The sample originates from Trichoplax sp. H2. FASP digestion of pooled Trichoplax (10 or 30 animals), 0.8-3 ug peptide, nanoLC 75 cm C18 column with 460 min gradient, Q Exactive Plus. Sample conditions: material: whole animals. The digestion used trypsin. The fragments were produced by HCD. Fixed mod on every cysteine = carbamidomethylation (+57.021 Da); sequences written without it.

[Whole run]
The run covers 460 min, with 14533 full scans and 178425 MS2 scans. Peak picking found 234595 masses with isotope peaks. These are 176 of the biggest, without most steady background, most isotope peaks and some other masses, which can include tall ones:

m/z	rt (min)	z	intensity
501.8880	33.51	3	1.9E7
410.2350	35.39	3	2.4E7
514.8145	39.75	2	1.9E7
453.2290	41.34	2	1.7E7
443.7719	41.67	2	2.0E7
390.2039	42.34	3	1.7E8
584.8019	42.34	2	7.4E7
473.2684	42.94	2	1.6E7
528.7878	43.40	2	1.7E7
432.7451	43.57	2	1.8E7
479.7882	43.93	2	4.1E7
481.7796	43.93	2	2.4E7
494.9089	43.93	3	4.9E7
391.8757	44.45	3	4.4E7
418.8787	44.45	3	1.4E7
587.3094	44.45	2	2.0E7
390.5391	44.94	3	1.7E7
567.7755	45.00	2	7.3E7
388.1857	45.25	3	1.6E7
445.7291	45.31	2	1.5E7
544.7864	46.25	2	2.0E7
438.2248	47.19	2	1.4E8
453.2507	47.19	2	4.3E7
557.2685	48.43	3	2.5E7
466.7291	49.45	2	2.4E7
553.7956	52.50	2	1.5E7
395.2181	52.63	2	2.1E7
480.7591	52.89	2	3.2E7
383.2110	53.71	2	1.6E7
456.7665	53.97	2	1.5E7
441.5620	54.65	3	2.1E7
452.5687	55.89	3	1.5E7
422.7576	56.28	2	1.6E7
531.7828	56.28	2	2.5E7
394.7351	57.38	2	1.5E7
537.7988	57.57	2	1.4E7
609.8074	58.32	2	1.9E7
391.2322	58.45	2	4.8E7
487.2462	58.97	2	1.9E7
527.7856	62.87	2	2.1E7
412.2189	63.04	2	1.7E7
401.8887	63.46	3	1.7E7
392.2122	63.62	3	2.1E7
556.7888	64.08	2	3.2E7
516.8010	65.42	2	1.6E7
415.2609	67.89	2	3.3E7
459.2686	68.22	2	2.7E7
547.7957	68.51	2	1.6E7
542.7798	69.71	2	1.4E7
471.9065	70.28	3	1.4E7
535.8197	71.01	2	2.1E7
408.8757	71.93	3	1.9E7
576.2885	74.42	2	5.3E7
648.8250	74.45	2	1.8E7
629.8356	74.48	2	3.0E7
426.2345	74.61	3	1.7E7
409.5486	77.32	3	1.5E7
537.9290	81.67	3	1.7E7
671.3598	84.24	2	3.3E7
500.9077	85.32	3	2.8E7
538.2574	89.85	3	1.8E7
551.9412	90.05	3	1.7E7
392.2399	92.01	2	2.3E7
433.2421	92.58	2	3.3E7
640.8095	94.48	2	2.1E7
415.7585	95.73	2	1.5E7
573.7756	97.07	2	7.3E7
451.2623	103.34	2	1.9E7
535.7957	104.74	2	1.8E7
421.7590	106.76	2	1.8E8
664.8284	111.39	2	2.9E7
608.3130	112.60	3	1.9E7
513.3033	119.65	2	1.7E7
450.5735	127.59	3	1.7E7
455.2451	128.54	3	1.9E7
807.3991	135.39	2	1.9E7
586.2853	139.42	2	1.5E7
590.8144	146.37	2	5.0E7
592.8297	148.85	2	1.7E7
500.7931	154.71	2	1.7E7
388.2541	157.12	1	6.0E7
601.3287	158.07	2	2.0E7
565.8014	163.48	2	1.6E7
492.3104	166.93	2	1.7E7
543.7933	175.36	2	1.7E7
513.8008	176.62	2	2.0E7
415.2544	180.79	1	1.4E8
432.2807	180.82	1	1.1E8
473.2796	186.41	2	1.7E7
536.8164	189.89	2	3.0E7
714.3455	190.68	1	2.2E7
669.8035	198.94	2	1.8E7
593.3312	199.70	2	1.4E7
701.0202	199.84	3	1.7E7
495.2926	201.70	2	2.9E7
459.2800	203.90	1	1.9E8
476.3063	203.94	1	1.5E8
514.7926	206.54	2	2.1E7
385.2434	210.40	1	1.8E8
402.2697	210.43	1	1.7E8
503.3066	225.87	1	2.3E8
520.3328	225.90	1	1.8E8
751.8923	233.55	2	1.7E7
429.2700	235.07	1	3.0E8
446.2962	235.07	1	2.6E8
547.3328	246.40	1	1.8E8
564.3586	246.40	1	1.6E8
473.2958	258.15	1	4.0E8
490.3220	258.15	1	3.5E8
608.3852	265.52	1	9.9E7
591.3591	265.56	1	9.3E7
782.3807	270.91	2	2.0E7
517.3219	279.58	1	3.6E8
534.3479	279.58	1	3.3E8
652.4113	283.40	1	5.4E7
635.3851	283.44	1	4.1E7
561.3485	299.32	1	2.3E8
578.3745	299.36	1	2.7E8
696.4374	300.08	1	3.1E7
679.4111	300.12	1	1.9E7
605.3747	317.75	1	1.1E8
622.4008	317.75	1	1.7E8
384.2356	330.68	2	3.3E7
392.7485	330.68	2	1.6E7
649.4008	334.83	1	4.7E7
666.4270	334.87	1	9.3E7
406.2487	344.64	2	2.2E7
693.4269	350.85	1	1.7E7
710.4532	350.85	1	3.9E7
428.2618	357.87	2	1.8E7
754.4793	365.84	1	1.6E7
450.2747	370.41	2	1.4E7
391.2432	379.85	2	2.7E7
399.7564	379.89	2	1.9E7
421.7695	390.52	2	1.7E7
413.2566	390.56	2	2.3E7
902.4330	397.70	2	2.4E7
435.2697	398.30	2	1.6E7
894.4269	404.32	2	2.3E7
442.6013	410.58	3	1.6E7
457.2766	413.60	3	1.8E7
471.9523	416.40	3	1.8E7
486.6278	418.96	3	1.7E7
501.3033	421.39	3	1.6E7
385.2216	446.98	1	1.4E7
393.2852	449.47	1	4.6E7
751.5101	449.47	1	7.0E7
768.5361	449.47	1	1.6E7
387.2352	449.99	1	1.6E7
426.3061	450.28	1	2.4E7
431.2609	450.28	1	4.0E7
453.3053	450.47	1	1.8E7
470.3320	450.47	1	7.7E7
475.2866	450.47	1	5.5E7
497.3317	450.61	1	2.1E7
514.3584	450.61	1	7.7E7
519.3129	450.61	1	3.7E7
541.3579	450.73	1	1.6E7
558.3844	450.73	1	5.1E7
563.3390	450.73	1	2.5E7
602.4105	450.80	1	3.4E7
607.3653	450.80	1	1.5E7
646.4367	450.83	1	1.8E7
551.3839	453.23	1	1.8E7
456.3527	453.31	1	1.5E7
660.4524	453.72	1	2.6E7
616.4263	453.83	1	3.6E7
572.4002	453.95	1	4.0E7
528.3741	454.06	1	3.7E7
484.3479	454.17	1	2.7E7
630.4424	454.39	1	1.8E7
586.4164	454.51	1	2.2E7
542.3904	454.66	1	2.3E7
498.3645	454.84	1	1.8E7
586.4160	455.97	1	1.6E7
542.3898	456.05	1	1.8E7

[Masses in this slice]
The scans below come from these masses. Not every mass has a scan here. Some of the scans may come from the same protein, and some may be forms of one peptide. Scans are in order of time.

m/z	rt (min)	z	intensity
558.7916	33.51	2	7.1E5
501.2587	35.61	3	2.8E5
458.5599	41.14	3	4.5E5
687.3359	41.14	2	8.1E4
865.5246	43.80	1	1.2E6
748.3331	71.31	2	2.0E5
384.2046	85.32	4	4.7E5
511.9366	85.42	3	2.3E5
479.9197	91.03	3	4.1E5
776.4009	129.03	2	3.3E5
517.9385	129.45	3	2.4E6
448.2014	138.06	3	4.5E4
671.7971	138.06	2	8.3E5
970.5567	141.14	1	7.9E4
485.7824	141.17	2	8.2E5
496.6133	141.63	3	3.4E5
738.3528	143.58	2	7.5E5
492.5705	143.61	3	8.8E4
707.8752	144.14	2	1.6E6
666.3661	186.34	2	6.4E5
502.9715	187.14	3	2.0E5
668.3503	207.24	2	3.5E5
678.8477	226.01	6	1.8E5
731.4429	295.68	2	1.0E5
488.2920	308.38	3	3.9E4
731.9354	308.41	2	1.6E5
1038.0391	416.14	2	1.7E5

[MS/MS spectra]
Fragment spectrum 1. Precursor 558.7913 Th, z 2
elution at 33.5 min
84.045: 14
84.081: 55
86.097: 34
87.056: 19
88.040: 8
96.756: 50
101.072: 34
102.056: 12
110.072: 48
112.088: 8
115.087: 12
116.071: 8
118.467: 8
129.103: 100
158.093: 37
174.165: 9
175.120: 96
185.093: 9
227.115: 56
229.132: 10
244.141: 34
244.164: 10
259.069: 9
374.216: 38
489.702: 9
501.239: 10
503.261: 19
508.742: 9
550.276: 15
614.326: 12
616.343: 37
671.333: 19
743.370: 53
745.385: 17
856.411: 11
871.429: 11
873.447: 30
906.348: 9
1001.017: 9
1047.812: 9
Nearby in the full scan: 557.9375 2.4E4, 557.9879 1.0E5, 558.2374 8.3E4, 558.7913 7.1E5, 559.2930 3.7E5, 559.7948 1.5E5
Top hit: SRQEIEQAR (99%)
From: Acyl-CoA dehydrogenase family member 11 (TRIADDRAFT_22230, B3RRY6, Trichoplax adhaerens)
Peak labels:
ion	m/z
E-H2O immonium	84.045
L/I immonium	86.097
Q immonium	101.072
E immonium	102.056
R-NH3 immonium	112.088
y1-NH3+	158.093
y1+	175.120
b2-NH3+	227.115
y2-NH3+	229.132
b2+	244.141
y3+	374.216
b4+	501.239
y4+	503.261
precursor-NH3++	550.276
b5+	614.326
y5+	616.343
b6+	743.370
y6+	745.385
y7-NH3+	856.411
b7+	871.429
y7+	873.447

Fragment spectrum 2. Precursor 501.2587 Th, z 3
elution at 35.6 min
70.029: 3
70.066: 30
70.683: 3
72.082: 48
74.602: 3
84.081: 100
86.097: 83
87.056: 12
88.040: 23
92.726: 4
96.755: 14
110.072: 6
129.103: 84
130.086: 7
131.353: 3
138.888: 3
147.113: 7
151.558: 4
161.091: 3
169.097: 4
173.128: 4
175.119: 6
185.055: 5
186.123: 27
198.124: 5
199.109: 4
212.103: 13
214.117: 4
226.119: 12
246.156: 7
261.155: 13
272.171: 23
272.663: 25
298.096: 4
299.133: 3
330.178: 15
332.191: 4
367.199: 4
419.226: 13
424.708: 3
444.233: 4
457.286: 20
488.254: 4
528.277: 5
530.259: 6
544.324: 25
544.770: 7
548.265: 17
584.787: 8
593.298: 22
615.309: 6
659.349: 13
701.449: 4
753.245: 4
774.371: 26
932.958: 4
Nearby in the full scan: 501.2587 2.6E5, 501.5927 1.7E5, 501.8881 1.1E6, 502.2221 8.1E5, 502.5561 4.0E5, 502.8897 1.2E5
Top hit: KSTPNSIDDSGKPR (99%)
From: MAP/microtubule affinity-regulating kinase 3 (TRIADDRAFT_27001, B3S0C9, Trichoplax adhaerens)
Peak labels:
ion	m/z
P immonium	70.066
K-NH3 immonium	84.081
L/I immonium	86.097
N immonium	87.056
D immonium	88.040
y1+	175.119
GK internal	186.123
b2-H2O+	198.124
b2-NH3+	199.109
PN internal	212.103
y2+	272.171
y5++	272.663
PNS internal	299.133
y6++	330.178
y8++	444.233
y4+	457.286
b5+	528.277
y5+	544.324
y10++	544.770
y11-NH3++	584.787
y11++	593.298
b6+	615.309
y6+	659.349
y7+	774.371

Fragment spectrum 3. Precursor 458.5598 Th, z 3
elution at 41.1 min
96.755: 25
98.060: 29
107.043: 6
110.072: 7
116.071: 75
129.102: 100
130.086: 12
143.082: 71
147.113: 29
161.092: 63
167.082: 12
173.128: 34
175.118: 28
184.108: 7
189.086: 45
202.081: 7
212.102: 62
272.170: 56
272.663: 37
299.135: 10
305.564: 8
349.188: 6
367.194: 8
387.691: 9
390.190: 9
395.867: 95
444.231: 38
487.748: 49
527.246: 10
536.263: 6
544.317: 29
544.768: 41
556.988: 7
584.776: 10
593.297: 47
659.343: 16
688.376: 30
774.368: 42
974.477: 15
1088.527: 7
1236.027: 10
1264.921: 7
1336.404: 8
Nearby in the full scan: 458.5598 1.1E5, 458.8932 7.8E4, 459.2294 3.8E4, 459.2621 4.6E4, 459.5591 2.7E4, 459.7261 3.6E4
Relative to scan 2, the neutral mass is about 128.10 Da lighter. Shared peaks include scan 2's y2+, y5+, y5++, y6+, y7+, y8++, y10++ and y11++.
Top hit: STPNSIDDSGKPR (99%)
From: MAP/microtubule affinity-regulating kinase 3 (TRIADDRAFT_27001, B3S0C9, Trichoplax adhaerens)
Peak labels:
ion	m/z
a2+	161.092
y1+	175.118
PN-CO internal	184.108
b2+	189.086
NS internal	202.081
PN internal	212.102
y2+	272.170
y5++	272.663
PNS internal	299.135
y7++	387.691
y11+++	395.867
y8++	444.231
y9++	487.748
PNSID internal	527.246
y5+	544.317
y10++	544.768
y11-NH3++	584.776
y11++	593.297
y6+	659.343
y7+	774.368
y9+	974.477
y10+	1088.527

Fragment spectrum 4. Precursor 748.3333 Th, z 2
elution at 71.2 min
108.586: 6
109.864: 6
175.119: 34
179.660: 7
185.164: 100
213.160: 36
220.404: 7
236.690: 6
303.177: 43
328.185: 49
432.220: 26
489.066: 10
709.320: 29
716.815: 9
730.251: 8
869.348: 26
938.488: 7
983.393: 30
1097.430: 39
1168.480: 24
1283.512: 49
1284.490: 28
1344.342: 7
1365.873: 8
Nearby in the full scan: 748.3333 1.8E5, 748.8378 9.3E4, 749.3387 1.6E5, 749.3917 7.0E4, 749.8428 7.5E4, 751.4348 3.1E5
Top hit: VLDANNCNYEQR (99%)
From: MAP/microtubule affinity-regulating kinase 3 (TRIADDRAFT_27001, B3S0C9, Trichoplax adhaerens)
Peak labels:
ion	m/z
y1+	175.119
a2+	185.164
b2+	213.160
y2+	303.177
b3+	328.185
y3+	432.220
y5+	709.320
y6+	869.348
y7+	983.393
y8+	1097.430
y9+	1168.480
y10+	1283.512

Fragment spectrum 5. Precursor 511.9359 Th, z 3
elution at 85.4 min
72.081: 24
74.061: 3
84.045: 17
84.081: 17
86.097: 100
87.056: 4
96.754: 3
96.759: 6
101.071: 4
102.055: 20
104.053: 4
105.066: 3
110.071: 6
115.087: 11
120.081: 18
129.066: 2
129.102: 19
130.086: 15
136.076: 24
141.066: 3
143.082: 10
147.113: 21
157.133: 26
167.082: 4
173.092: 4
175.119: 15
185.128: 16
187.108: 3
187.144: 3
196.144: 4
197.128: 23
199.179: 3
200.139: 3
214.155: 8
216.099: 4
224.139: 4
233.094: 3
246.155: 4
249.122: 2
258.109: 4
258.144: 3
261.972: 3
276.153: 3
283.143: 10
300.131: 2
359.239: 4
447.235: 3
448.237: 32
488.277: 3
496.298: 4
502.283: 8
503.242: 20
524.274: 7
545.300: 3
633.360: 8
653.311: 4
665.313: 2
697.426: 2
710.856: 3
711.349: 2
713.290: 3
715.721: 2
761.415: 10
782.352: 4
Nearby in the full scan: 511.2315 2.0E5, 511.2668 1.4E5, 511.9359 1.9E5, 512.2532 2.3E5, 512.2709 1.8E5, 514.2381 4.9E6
Top hit: LAEMNTIQHHIAR (99%)
From: Acyl-CoA dehydrogenase family member 11 (TRIADDRAFT_22230, B3RRY6, Trichoplax adhaerens)
Peak labels:
ion	m/z
T immonium	74.061
E-H2O immonium	84.045
L/I immonium	86.097
N immonium	87.056
Q immonium	101.071
E immonium	102.055
M immonium	104.053
H immonium	110.071
a2+	157.133
y1+	175.119
b2+	185.128
y2+	246.155
y3+	359.239
y8++	488.277
y4+	496.298
y9++	545.300
y5+	633.360
y12++	710.856
y6+	761.415

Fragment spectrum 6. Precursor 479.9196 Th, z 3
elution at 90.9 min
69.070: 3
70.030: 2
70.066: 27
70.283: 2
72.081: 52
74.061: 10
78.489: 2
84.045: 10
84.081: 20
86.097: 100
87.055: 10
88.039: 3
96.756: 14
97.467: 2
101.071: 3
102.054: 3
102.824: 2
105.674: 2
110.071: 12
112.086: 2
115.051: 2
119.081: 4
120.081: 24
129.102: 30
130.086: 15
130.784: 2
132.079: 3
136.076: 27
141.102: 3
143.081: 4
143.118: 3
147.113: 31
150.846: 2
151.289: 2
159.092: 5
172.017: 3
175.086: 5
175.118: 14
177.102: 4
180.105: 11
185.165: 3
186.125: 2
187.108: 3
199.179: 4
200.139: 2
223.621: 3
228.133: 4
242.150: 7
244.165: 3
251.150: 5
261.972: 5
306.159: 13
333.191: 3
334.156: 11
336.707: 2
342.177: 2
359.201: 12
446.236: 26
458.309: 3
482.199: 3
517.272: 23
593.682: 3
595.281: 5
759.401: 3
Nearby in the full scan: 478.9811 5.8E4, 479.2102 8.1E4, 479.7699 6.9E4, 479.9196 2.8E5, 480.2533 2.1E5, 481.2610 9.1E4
Top hit: TQDHIINVASPSR (99%)
From: MAP/microtubule affinity-regulating kinase 3 (TRIADDRAFT_27001, B3S0C9, Trichoplax adhaerens)
Peak labels:
ion	m/z
P immonium	70.066
V immonium	72.081
a1+	74.061
Q-NH3 immonium	84.045
L/I immonium	86.097
N immonium	87.055
D immonium	88.039
Q immonium	101.071
H immonium	110.071
R-NH3 immonium	112.086
y1+	175.118
y3++	180.105
IN-CO internal	200.139
y4++	223.621
IN internal	228.133
HI internal	251.150
y3-NH3+	342.177
y3+	359.201
y4+	446.236
b4+	482.199
y5+	517.272
b5+	595.281

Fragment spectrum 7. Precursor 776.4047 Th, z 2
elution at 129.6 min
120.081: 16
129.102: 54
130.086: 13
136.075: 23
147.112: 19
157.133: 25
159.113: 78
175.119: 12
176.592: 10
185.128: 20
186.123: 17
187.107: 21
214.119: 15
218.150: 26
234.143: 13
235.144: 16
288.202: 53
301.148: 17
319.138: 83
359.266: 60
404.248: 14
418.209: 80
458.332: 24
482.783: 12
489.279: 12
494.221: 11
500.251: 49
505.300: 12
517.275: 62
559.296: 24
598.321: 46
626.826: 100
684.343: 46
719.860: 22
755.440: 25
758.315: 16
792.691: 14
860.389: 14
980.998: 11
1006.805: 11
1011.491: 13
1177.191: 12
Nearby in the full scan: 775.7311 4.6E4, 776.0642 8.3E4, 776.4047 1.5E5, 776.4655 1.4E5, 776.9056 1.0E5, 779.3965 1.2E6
Top hit: IADGPDEVHLTSVAK (99%)
From: Acyl-CoA dehydrogenase family member 11 (TRIADDRAFT_22230, B3RRY6, Trichoplax adhaerens)
Peak labels:
ion	m/z
y1-H2O+	129.102
y1-NH3+	130.086
y1+	147.112
a2+	157.133
b2+	185.128
y2+	218.150
y4+	404.248
y5+	505.300
y11++	598.321
y12++	626.826
y13++	684.343
y14++	719.860
y7+	755.440

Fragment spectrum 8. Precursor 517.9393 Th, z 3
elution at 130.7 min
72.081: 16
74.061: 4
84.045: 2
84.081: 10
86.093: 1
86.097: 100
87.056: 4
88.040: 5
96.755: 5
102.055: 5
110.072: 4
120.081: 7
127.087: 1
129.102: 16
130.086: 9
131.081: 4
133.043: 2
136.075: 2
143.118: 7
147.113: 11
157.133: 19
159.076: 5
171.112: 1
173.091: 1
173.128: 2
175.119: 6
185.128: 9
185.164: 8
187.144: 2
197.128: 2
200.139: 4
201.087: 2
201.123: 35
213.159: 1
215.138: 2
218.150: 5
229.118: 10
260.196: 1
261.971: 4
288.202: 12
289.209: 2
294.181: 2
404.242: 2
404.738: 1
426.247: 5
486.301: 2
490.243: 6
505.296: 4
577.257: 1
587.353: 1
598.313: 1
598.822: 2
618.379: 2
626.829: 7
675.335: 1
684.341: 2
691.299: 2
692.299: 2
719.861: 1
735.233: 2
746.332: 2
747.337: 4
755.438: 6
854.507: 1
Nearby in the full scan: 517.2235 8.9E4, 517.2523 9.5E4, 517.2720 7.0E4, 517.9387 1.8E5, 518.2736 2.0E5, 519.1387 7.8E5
Same neutral mass as scan 7, at another charge. Shared peaks include that scan's y1+, y2+, y5+, y7+, y11++, y12++, y13++ and y14++.
Top hit: IADGPDEVHLTSVAK (99%)
From: Acyl-CoA dehydrogenase family member 11 (TRIADDRAFT_22230, B3RRY6, Trichoplax adhaerens)
Peak labels:
ion	m/z
V immonium	72.081
y1++	74.061
E-H2O immonium	84.045
K-NH3 immonium	84.081
L/I immonium	86.097
D immonium	88.040
E immonium	102.055
H immonium	110.072
y1-H2O+	129.102
y1-NH3+	130.086
VA-CO internal	143.118
y1+	147.113
a2+	157.133
VA internal	171.112
b2+	185.128
LT-CO internal	187.144
LT-H2O internal	197.128
y2-H2O+	200.139
y2-NH3+	201.123
LT internal	215.138
y2+	218.150
EV internal	229.118
y5+	505.296
y11++	598.313
y6+	618.379
y12++	626.829
y13-H2O++	675.335
y13++	684.341
y14++	719.861
y7+	755.438
y8+	854.507

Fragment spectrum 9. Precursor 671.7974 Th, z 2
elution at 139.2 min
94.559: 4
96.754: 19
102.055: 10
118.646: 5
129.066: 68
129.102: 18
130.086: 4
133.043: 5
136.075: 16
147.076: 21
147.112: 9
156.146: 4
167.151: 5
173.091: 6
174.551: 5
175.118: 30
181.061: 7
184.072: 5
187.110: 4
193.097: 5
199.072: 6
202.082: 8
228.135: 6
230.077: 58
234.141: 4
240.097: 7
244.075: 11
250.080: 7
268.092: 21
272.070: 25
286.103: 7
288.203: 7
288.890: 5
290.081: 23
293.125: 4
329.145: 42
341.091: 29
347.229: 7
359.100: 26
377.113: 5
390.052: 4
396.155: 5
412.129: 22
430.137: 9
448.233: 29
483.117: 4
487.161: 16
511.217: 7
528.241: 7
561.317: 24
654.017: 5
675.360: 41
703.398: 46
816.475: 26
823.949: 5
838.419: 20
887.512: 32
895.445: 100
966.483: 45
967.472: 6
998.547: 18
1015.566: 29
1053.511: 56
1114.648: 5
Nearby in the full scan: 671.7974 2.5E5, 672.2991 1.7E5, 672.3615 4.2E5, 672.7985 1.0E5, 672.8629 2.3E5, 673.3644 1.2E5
Top hit: ECSAGYNLCLR (99%)
From: IMS import disulfide relay-system CHCH-CHCH-like Cx9C domain-containing protein (TRIADDRAFT_63656, B3RP73, Trichoplax adhaerens)
Peak labels:
ion	m/z
a1+	102.055
AG internal	129.066
C(cam) immonium	133.043
Y immonium	136.075
y1+	175.118
NL internal	228.135
b2-H2O+	272.070
y2+	288.203
b2+	290.081
b3-H2O+	359.100
b3+	377.113
b4-H2O+	430.137
y3+	448.233
b5-H2O+	487.161
y4+	561.317
y5+	675.360
y6+	838.419
y7+	895.445
y8+	966.483
y9+	1053.511

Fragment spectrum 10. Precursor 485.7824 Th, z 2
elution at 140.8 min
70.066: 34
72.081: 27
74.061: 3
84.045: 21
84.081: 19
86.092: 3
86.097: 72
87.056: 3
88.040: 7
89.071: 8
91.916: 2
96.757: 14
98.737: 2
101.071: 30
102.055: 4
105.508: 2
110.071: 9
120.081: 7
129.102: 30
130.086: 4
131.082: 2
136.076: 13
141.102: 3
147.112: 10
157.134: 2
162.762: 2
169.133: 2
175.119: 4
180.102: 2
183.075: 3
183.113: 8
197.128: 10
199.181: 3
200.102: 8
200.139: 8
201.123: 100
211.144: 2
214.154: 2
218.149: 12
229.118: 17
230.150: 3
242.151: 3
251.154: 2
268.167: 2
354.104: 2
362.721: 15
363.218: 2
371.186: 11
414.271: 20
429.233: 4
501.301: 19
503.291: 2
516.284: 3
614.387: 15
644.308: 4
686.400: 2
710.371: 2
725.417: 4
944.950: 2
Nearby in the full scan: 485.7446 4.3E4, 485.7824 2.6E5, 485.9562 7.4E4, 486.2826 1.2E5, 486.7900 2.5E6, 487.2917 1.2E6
Top hit: DLQISPVAK (99%)
From: Branched-chain-amino-acid aminotransferase (TRIADDRAFT_61621, B3SBH7, Trichoplax adhaerens)
Peak labels:
ion	m/z
P immonium	70.066
V immonium	72.081
Q-NH3 immonium	84.045
K-NH3 immonium	84.081
L/I immonium	86.097
a1+	88.040
Q immonium	101.071
y1-H2O+	129.102
y1-NH3+	130.086
y1+	147.112
PV-CO internal	169.133
PV internal	197.128
y2-H2O+	200.139
a2+	201.123
y2+	218.149
b2+	229.118
y5-H2O++	242.151
y5++	251.154
PVA internal	268.167
y7-H2O++	362.721
y4+	414.271
y5+	501.301
y6+	614.387
y7-NH3+	725.417

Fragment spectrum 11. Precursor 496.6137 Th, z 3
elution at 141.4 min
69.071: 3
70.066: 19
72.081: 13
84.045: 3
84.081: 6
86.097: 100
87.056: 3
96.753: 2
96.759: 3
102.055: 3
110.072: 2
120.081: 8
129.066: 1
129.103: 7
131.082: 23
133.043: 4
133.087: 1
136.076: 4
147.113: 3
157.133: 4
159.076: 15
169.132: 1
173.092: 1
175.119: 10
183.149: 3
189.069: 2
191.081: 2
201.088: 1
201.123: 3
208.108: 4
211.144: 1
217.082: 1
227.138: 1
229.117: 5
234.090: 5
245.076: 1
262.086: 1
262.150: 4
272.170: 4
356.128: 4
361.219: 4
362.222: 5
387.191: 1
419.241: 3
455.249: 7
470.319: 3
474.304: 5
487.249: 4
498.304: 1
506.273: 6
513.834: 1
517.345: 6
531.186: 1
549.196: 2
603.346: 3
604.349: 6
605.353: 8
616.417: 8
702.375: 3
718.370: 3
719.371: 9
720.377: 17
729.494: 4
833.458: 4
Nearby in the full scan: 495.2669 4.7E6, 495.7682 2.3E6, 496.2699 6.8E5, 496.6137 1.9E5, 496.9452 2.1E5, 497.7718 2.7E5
Top hit: CTAESPIIVTIKR (99%)
From: IMS import disulfide relay-system CHCH-CHCH-like Cx9C domain-containing protein (TRIADDRAFT_63656, B3RP73, Trichoplax adhaerens)
Peak labels:
ion	m/z
P immonium	70.066
V immonium	72.081
E-H2O immonium	84.045
K-NH3 immonium	84.081
L/I immonium	86.097
E immonium	102.055
a1+	133.043
TA internal	173.092
y1+	175.119
PI-CO internal	183.149
AE internal	201.088
VT internal	201.123
PI internal	211.144
ES internal	217.082
a2+	234.090
b2+	262.086
y8++	470.319
y9++	513.834
y4+	517.345
b5-H2O+	531.186
b5+	549.196
y11-NH3++	605.353
y5+	616.417
y6+	729.494
Probable second peptide in the scan: SAIDEIVSR, 2+, precursor 495.27. Ions: b2+ 159.076, y2+ 262.150, y3+ 361.219, y4+ 474.304, y5+ 603.346, y6+ 718.370

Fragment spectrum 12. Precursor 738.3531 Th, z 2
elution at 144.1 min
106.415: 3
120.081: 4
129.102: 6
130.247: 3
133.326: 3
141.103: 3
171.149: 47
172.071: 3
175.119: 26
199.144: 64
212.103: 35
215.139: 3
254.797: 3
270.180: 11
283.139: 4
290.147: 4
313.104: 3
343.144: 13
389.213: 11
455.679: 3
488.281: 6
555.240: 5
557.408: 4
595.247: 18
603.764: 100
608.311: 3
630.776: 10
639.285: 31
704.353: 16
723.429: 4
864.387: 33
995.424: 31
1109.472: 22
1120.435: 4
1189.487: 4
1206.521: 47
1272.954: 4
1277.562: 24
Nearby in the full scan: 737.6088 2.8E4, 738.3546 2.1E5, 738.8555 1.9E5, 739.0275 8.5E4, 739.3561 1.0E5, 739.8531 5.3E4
Top hit: VVAPNMCSEVVDR (99%)
From: Acyl-CoA dehydrogenase family member 11 (TRIADDRAFT_22230, B3RRY6, Trichoplax adhaerens)
Peak labels:
ion	m/z
a2+	171.149
y1+	175.119
b2+	199.144
PN internal	212.103
b3+	270.180
APN internal	283.139
y2+	290.147
PNM internal	343.144
y3+	389.213
y4+	488.281
y9++	555.240
y10-NH3++	595.247
y10++	603.764
y11-NH3++	630.776
y11++	639.285
y6+	704.353
y7+	864.387
y8+	995.424
y9+	1109.472
y10-NH3+	1189.487
y10+	1206.521
y11+	1277.562

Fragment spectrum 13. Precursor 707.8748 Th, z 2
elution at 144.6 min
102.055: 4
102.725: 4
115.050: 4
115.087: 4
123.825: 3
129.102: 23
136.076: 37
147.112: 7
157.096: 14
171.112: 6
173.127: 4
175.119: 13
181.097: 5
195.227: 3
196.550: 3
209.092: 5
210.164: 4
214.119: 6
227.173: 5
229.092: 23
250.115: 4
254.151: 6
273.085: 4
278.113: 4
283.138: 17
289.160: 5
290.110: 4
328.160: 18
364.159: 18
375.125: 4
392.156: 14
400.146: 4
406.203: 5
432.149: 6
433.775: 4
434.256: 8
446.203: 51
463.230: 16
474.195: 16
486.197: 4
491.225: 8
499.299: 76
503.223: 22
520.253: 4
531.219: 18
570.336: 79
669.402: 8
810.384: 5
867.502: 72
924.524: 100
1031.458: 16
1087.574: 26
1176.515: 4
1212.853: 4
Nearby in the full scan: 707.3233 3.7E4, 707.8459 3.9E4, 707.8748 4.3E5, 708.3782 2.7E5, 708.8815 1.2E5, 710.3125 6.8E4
Top hit: VGGNYGPTVAPLNR (99%)
From: Branched-chain-amino-acid aminotransferase (TRIADDRAFT_61621, B3SBH7, Trichoplax adhaerens)
Peak labels:
ion	m/z
GG internal	115.050
a2+	129.102
Y immonium	136.076
b2+	157.096
VA internal	171.112
y1+	175.119
b3+	214.119
GGN internal	229.092
NY internal	278.113
y2+	289.160
b4+	328.160
GGNY internal	392.156
y8++	434.256
a5+	463.230
b5-NH3+	474.195
b5+	491.225
y4+	499.299
b6-NH3+	531.219
y5+	570.336
y6+	669.402
y8+	867.502
y9+	924.524
y10+	1087.574

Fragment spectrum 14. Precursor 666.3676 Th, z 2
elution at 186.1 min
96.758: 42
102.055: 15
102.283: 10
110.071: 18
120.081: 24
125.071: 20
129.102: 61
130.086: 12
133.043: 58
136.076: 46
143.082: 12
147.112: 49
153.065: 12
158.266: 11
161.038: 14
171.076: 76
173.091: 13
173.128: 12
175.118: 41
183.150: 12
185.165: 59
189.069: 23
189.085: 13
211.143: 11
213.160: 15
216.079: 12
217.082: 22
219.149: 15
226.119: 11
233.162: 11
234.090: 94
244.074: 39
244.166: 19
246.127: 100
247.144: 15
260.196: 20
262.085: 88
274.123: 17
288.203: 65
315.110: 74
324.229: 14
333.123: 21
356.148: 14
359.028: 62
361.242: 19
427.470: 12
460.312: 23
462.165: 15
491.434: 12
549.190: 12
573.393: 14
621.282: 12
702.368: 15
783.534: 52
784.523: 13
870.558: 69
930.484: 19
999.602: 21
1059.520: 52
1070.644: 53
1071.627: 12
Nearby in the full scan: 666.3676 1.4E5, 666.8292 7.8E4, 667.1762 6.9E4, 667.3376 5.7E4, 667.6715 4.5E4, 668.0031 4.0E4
Against scan 11, this peptide measures about 156.10 Da lighter. Recurring here: that scan's b2+ and b5+. Moved by the same mass: scan 11's y4+ to 361.242 (y3+ here), y5+ to 460.312 (y4+ here), y6+ to 573.393 (y5+ here).
Top hit: CTAESPIIVTIK (99%)
From: IMS import disulfide relay-system CHCH-CHCH-like Cx9C domain-containing protein (TRIADDRAFT_63656, B3RP73, Trichoplax adhaerens)
Peak labels:
ion	m/z
E immonium	102.055
y1-H2O+	129.102
y1-NH3+	130.086
a1+	133.043
y1+	147.112
TA internal	173.091
PI-CO internal	183.150
IV-CO internal	185.165
ES-CO internal	189.085
PI internal	211.143
IV internal	213.160
ES internal	217.082
a2+	234.090
b2-H2O+	244.074
y2+	260.196
b2+	262.085
b3-H2O+	315.110
PII internal	324.229
b3+	333.123
y3+	361.242
y4+	460.312
b4+	462.165
b5+	549.190
y5+	573.393
y7+	783.534
y8+	870.558
y9+	999.602
y10+	1070.644

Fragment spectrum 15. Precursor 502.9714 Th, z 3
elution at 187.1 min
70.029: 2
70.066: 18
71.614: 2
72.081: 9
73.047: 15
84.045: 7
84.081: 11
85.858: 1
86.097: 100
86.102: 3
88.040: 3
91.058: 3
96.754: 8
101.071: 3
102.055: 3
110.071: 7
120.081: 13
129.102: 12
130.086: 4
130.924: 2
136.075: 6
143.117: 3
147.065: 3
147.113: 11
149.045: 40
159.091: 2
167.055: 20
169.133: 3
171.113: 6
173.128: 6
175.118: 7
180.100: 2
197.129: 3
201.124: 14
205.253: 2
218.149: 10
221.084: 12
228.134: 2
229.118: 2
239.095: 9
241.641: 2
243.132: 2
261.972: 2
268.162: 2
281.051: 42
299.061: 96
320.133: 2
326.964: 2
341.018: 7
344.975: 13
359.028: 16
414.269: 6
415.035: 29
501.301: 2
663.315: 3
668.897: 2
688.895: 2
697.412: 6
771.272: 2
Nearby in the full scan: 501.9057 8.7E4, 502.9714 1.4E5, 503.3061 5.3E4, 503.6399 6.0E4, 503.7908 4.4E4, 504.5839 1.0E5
Relative to scan 10, the neutral mass is about 536.34 Da heavier. The peaks in common include scan 10's y1+, y2+, y4+ and y5+.
Top hit: IGPIRDLQISPVAK (99%)
From: Branched-chain-amino-acid aminotransferase (TRIADDRAFT_61621, B3SBH7, Trichoplax adhaerens)
Peak labels:
ion	m/z
P immonium	70.066
V immonium	72.081
Q-NH3 immonium	84.045
K-NH3 immonium	84.081
L/I immonium	86.097
D immonium	88.040
Q immonium	101.071
y1-H2O+	129.102
y1-NH3+	130.086
a2+	143.117
y1+	147.113
b2+	171.113
y2-NH3+	201.124
y2+	218.149
b3+	268.162
y4+	414.269
y5+	501.301
y12++	668.897
y13-NH3++	688.895
y13++	697.412

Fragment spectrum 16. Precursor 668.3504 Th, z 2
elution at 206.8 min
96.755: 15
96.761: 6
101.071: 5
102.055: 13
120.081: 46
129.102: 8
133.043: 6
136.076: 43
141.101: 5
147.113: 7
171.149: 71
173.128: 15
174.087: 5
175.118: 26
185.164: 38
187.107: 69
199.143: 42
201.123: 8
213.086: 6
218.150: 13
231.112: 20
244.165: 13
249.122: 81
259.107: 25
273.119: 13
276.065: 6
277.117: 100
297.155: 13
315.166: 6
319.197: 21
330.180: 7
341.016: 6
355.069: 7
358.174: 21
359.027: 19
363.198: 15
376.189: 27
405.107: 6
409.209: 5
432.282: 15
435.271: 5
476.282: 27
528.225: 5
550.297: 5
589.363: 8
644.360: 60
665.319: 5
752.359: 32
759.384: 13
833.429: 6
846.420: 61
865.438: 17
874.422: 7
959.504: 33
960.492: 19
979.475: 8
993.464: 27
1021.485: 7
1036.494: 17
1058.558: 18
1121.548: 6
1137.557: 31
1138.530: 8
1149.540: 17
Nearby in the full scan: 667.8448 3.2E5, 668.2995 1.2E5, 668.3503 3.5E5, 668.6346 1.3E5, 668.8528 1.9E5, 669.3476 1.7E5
Top hit: VVTGNLSDDFLR (99%)
From: Toll-interacting protein (TRIADDRAFT_61808, B3SC10, Trichoplax adhaerens)
Peak labels:
ion	m/z
F immonium	120.081
a2+	171.149
y1+	175.118
b2+	199.143
TGN internal	273.119
NLS-H2O internal	297.155
NLS internal	315.166
y3+	435.271
y4+	550.297
y5+	665.319
y6+	752.359
y7+	865.438
y8+	979.475
y9+	1036.494
y10+	1137.557
Probable second peptide in the scan: EFVISDPDITAK, 2+, precursor 667.85. Ions: y1+ 147.113, y2+ 218.150, b2+ 277.117, y3+ 319.197, y4+ 432.282, y6+ 644.360, y7+ 759.384, y8+ 846.420, y9+ 959.504

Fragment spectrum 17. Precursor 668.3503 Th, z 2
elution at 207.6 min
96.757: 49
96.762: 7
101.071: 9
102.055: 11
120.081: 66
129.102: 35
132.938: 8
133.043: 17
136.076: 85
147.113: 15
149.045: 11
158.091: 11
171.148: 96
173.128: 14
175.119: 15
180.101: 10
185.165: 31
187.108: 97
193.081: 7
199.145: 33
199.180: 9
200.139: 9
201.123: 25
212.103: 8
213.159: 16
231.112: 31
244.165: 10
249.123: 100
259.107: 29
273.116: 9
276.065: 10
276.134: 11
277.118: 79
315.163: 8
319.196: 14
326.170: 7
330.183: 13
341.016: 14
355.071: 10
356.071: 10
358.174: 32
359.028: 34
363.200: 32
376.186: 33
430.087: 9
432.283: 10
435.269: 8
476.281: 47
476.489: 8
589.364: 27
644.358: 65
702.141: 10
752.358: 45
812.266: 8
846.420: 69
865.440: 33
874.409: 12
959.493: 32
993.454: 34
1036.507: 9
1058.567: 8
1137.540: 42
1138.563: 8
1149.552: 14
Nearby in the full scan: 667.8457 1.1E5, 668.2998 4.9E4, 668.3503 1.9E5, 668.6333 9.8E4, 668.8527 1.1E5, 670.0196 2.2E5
The same precursor as scan 16. Recurring here: that scan's b2+, y1+, y3+, y6+, y7+ and y9+.
Top hit: VVTGNLSDDFLR (95%)
From: Toll-interacting protein (TRIADDRAFT_61808, B3SC10, Trichoplax adhaerens)
Peak labels:
ion	m/z
F immonium	120.081
y1-NH3+	158.091
a2+	171.148
y1+	175.119
b2+	199.145
NLS internal	315.163
y3+	435.269
y6+	752.358
y7+	865.440
y9+	1036.507
Probable second peptide in the scan: EFVISDPDITAK, 2+, precursor 667.85. Ions: y1+ 147.113, b2+ 277.118, y3+ 319.196, b3+ 376.186, y4+ 432.283, y6+ 644.358, y8+ 846.420, y10+ 1058.567

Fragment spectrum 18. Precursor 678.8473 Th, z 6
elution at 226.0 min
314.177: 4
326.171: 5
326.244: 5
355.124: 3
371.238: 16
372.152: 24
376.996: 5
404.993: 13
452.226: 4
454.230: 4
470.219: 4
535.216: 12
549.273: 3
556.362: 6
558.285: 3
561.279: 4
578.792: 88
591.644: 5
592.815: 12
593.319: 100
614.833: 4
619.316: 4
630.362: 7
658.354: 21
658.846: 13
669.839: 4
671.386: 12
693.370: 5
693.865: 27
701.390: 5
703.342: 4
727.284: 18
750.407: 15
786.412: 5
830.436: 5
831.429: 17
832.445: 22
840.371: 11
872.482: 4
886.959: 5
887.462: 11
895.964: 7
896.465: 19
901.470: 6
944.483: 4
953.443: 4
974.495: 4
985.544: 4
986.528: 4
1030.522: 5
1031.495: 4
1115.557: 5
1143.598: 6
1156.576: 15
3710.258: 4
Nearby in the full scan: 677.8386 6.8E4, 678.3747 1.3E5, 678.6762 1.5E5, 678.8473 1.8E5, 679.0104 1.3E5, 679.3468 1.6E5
Top hit: QGENKEGMIKLILSYYPPSGSPVQQHAVPNPTQTSNR selected as M+2 (30%)
From: Toll-interacting protein (TRIADDRAFT_61808, B3SC10, Trichoplax adhaerens), if the peptide is right
Peak labels:
ion	m/z
b10-H2O++	549.273
b10++	558.285
y11++	592.815
y11++ M+1	593.319
b11++	614.833
b23+++	830.436
y16++	887.462
b17-NH3++	974.495
b10+	1115.557

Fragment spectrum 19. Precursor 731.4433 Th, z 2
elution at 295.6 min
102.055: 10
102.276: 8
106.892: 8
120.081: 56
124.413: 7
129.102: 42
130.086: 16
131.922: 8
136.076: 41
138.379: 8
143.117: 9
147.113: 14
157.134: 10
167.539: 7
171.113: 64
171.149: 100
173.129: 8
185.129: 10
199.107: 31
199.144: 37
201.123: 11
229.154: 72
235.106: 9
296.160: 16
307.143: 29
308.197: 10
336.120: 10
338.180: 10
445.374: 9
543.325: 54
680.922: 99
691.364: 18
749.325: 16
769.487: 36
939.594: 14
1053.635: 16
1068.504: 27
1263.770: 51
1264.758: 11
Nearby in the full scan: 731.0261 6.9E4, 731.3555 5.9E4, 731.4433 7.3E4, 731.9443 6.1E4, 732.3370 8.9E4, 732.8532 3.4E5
Top hit: TPPLNGLILPGITR (99%)
From: Branched-chain-amino-acid aminotransferase (TRIADDRAFT_61621, B3SBH7, Trichoplax adhaerens)
Peak labels:
ion	m/z
a2+	171.113
b2+	199.107
b3+	296.160
PPL internal	308.197
y5+	543.325
y13++	680.922
y7+	769.487
y9+	939.594
y10+	1053.635
y12+	1263.770

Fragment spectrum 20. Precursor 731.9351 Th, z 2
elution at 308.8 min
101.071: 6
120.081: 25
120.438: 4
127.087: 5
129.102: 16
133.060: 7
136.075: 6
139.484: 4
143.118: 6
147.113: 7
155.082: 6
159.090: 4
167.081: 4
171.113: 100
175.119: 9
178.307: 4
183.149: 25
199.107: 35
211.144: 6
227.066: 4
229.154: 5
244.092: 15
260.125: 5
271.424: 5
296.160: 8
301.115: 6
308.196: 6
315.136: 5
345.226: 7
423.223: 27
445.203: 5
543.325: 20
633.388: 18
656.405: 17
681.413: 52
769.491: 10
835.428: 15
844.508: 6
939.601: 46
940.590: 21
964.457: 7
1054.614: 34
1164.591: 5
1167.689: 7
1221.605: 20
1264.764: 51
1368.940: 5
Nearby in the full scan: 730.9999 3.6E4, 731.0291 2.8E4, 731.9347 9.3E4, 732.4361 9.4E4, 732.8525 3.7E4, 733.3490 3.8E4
Compared with scan 19, the neutral mass is about 0.98 Da heavier. The peaks in common include that scan's b2+, b3+, y5+, y7+ and y9+. Shifted by that mass, divided by the ion's charge: scan 19's y10+ to 1054.614, y12+ to 1264.764, y13++ to 681.413.
Top hit: TPPLN(+0.98)GLILPGITR (98%)
From: Branched-chain-amino-acid aminotransferase (TRIADDRAFT_61621, B3SBH7, Trichoplax adhaerens)
Peak labels:
ion	m/z
PG-CO internal	127.087
PG internal	155.082
a2+	171.113
y1+	175.119
PL-CO internal	183.149
b2+	199.107
PL internal	211.144
b3+	296.160
PPL internal	308.196
PPLN(+0.98) internal	423.223
y5+	543.325
y6+	656.405
y13++	681.413
y7+	769.491
y9+	939.601
y10+	1054.614
y11+	1167.689
y12+	1264.764

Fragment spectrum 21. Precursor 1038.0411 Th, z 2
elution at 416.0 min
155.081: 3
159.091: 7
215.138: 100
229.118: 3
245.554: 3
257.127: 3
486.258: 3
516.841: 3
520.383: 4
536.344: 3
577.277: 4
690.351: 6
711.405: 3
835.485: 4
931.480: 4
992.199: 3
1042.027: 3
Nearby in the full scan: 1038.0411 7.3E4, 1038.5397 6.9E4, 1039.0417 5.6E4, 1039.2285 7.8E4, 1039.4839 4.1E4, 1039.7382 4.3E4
Top hit: QIIDIQYGIIDSDWSIPV (60%)
From: Branched-chain-amino-acid aminotransferase (TRIADDRAFT_61621, B3SBH7, Trichoplax adhaerens), if the peptide is right
Peak labels:
ion	m/z
W immonium	159.091
y2+	215.138
ID internal	229.118
b6+	711.405
b8+	931.480

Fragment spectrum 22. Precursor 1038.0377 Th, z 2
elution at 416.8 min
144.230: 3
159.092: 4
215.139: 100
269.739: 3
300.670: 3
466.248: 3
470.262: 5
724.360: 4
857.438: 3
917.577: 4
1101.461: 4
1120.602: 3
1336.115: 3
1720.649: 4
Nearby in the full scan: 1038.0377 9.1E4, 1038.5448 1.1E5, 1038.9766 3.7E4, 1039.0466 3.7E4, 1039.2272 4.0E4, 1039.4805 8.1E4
Top hit: QIIDIQYGIIDSDWSIPV (60%)
From: Branched-chain-amino-acid aminotransferase (TRIADDRAFT_61621, B3SBH7, Trichoplax adhaerens), if the peptide is right
Peak labels:
ion	m/z
W immonium	159.092
y2+	215.139
b4+	470.262
b7-NH3+	857.438

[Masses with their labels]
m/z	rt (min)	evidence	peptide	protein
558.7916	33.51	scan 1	SRQEIEQAR	Acyl-CoA dehydrogenase family member 11 (B3RRY6)
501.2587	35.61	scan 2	KSTPNSIDDSGKPR	MAP/microtubule affinity-regulating kinase 3 (B3S0C9)
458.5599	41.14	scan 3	STPNSIDDSGKPR	MAP/microtubule affinity-regulating kinase 3 (B3S0C9)
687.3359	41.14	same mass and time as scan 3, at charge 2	STPNSIDDSGKPR	MAP/microtubule affinity-regulating kinase 3 (B3S0C9)
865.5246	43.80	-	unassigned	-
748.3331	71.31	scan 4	VLDANNCNYEQR	MAP/microtubule affinity-regulating kinase 3 (B3S0C9)
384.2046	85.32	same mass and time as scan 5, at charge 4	LAEMNTIQHHIAR	Acyl-CoA dehydrogenase family member 11 (B3RRY6)
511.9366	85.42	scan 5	LAEMNTIQHHIAR	Acyl-CoA dehydrogenase family member 11 (B3RRY6)
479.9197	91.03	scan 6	TQDHIINVASPSR	MAP/microtubule affinity-regulating kinase 3 (B3S0C9)
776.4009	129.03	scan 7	IADGPDEVHLTSVAK	Acyl-CoA dehydrogenase family member 11 (B3RRY6)
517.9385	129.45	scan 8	IADGPDEVHLTSVAK	Acyl-CoA dehydrogenase family member 11 (B3RRY6)
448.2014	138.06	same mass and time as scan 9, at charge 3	ECSAGYNLCLR	IMS import disulfide relay-system CHCH-CHCH-like Cx9C domain-containing protein (B3RP73)
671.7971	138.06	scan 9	ECSAGYNLCLR	IMS import disulfide relay-system CHCH-CHCH-like Cx9C domain-containing protein (B3RP73)
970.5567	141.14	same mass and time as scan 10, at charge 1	DLQISPVAK	Branched-chain-amino-acid aminotransferase (B3SBH7)
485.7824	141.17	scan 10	DLQISPVAK	Branched-chain-amino-acid aminotransferase (B3SBH7)
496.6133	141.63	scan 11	CTAESPIIVTIKR	IMS import disulfide relay-system CHCH-CHCH-like Cx9C domain-containing protein (B3RP73)
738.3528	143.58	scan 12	VVAPNMCSEVVDR	Acyl-CoA dehydrogenase family member 11 (B3RRY6)
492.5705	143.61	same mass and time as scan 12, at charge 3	VVAPNMCSEVVDR	Acyl-CoA dehydrogenase family member 11 (B3RRY6)
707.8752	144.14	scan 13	VGGNYGPTVAPLNR	Branched-chain-amino-acid aminotransferase (B3SBH7)
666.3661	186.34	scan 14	CTAESPIIVTIK	IMS import disulfide relay-system CHCH-CHCH-like Cx9C domain-containing protein (B3RP73)
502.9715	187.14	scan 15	IGPIRDLQISPVAK	Branched-chain-amino-acid aminotransferase (B3SBH7)
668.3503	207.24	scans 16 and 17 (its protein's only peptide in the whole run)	VVTGNLSDDFLR	Toll-interacting protein (B3SC10) (rests on one peptide)
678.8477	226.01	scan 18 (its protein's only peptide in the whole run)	QGENKEGMIKLILSYYPPSGSPVQQHAVPNPTQTSNR selected as M+2 (only a guess)	Toll-interacting protein (B3SC10), if the peptide is right (rests on one peptide)
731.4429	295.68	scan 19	TPPLNGLILPGITR	Branched-chain-amino-acid aminotransferase (B3SBH7)
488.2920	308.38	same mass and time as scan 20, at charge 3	TPPLN(+0.98)GLILPGITR	Branched-chain-amino-acid aminotransferase (B3SBH7)
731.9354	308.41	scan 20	TPPLN(+0.98)GLILPGITR	Branched-chain-amino-acid aminotransferase (B3SBH7)
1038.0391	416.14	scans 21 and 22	QIIDIQYGIIDSDWSIPV (uncertain)	Branched-chain-amino-acid aminotransferase (B3SBH7), if the peptide is right

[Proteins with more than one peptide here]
- Scans 1, 5, 7, 8 and 12: 4 peptides of Acyl-CoA dehydrogenase family member 11 (TRIADDRAFT_22230, B3RRY6, Trichoplax adhaerens). These scans cover residues 661-682, 709-721 and 749-763 of its 774 residues.
- Scans 2, 3, 4 and 6: 4 peptides of MAP/microtubule affinity-regulating kinase 3 (TRIADDRAFT_27001, B3S0C9, Trichoplax adhaerens). These scans cover residues 384-396, 555-568 and 594-605 of its 666 residues.
- Scans 9, 11 and 14: 3 peptides of IMS import disulfide relay-system CHCH-CHCH-like Cx9C domain-containing protein (TRIADDRAFT_63656, B3RP73, Trichoplax adhaerens). These scans cover residues 53-76 of its 108 residues.
- Scans 10, 13, 15, 19 and 20: 4 peptides of Branched-chain-amino-acid aminotransferase (TRIADDRAFT_61621, B3SBH7, Trichoplax adhaerens). These scans cover residues 50-63, 200-213 and 255-268 of its 362 residues. Scans 21 and 22 may belong here too.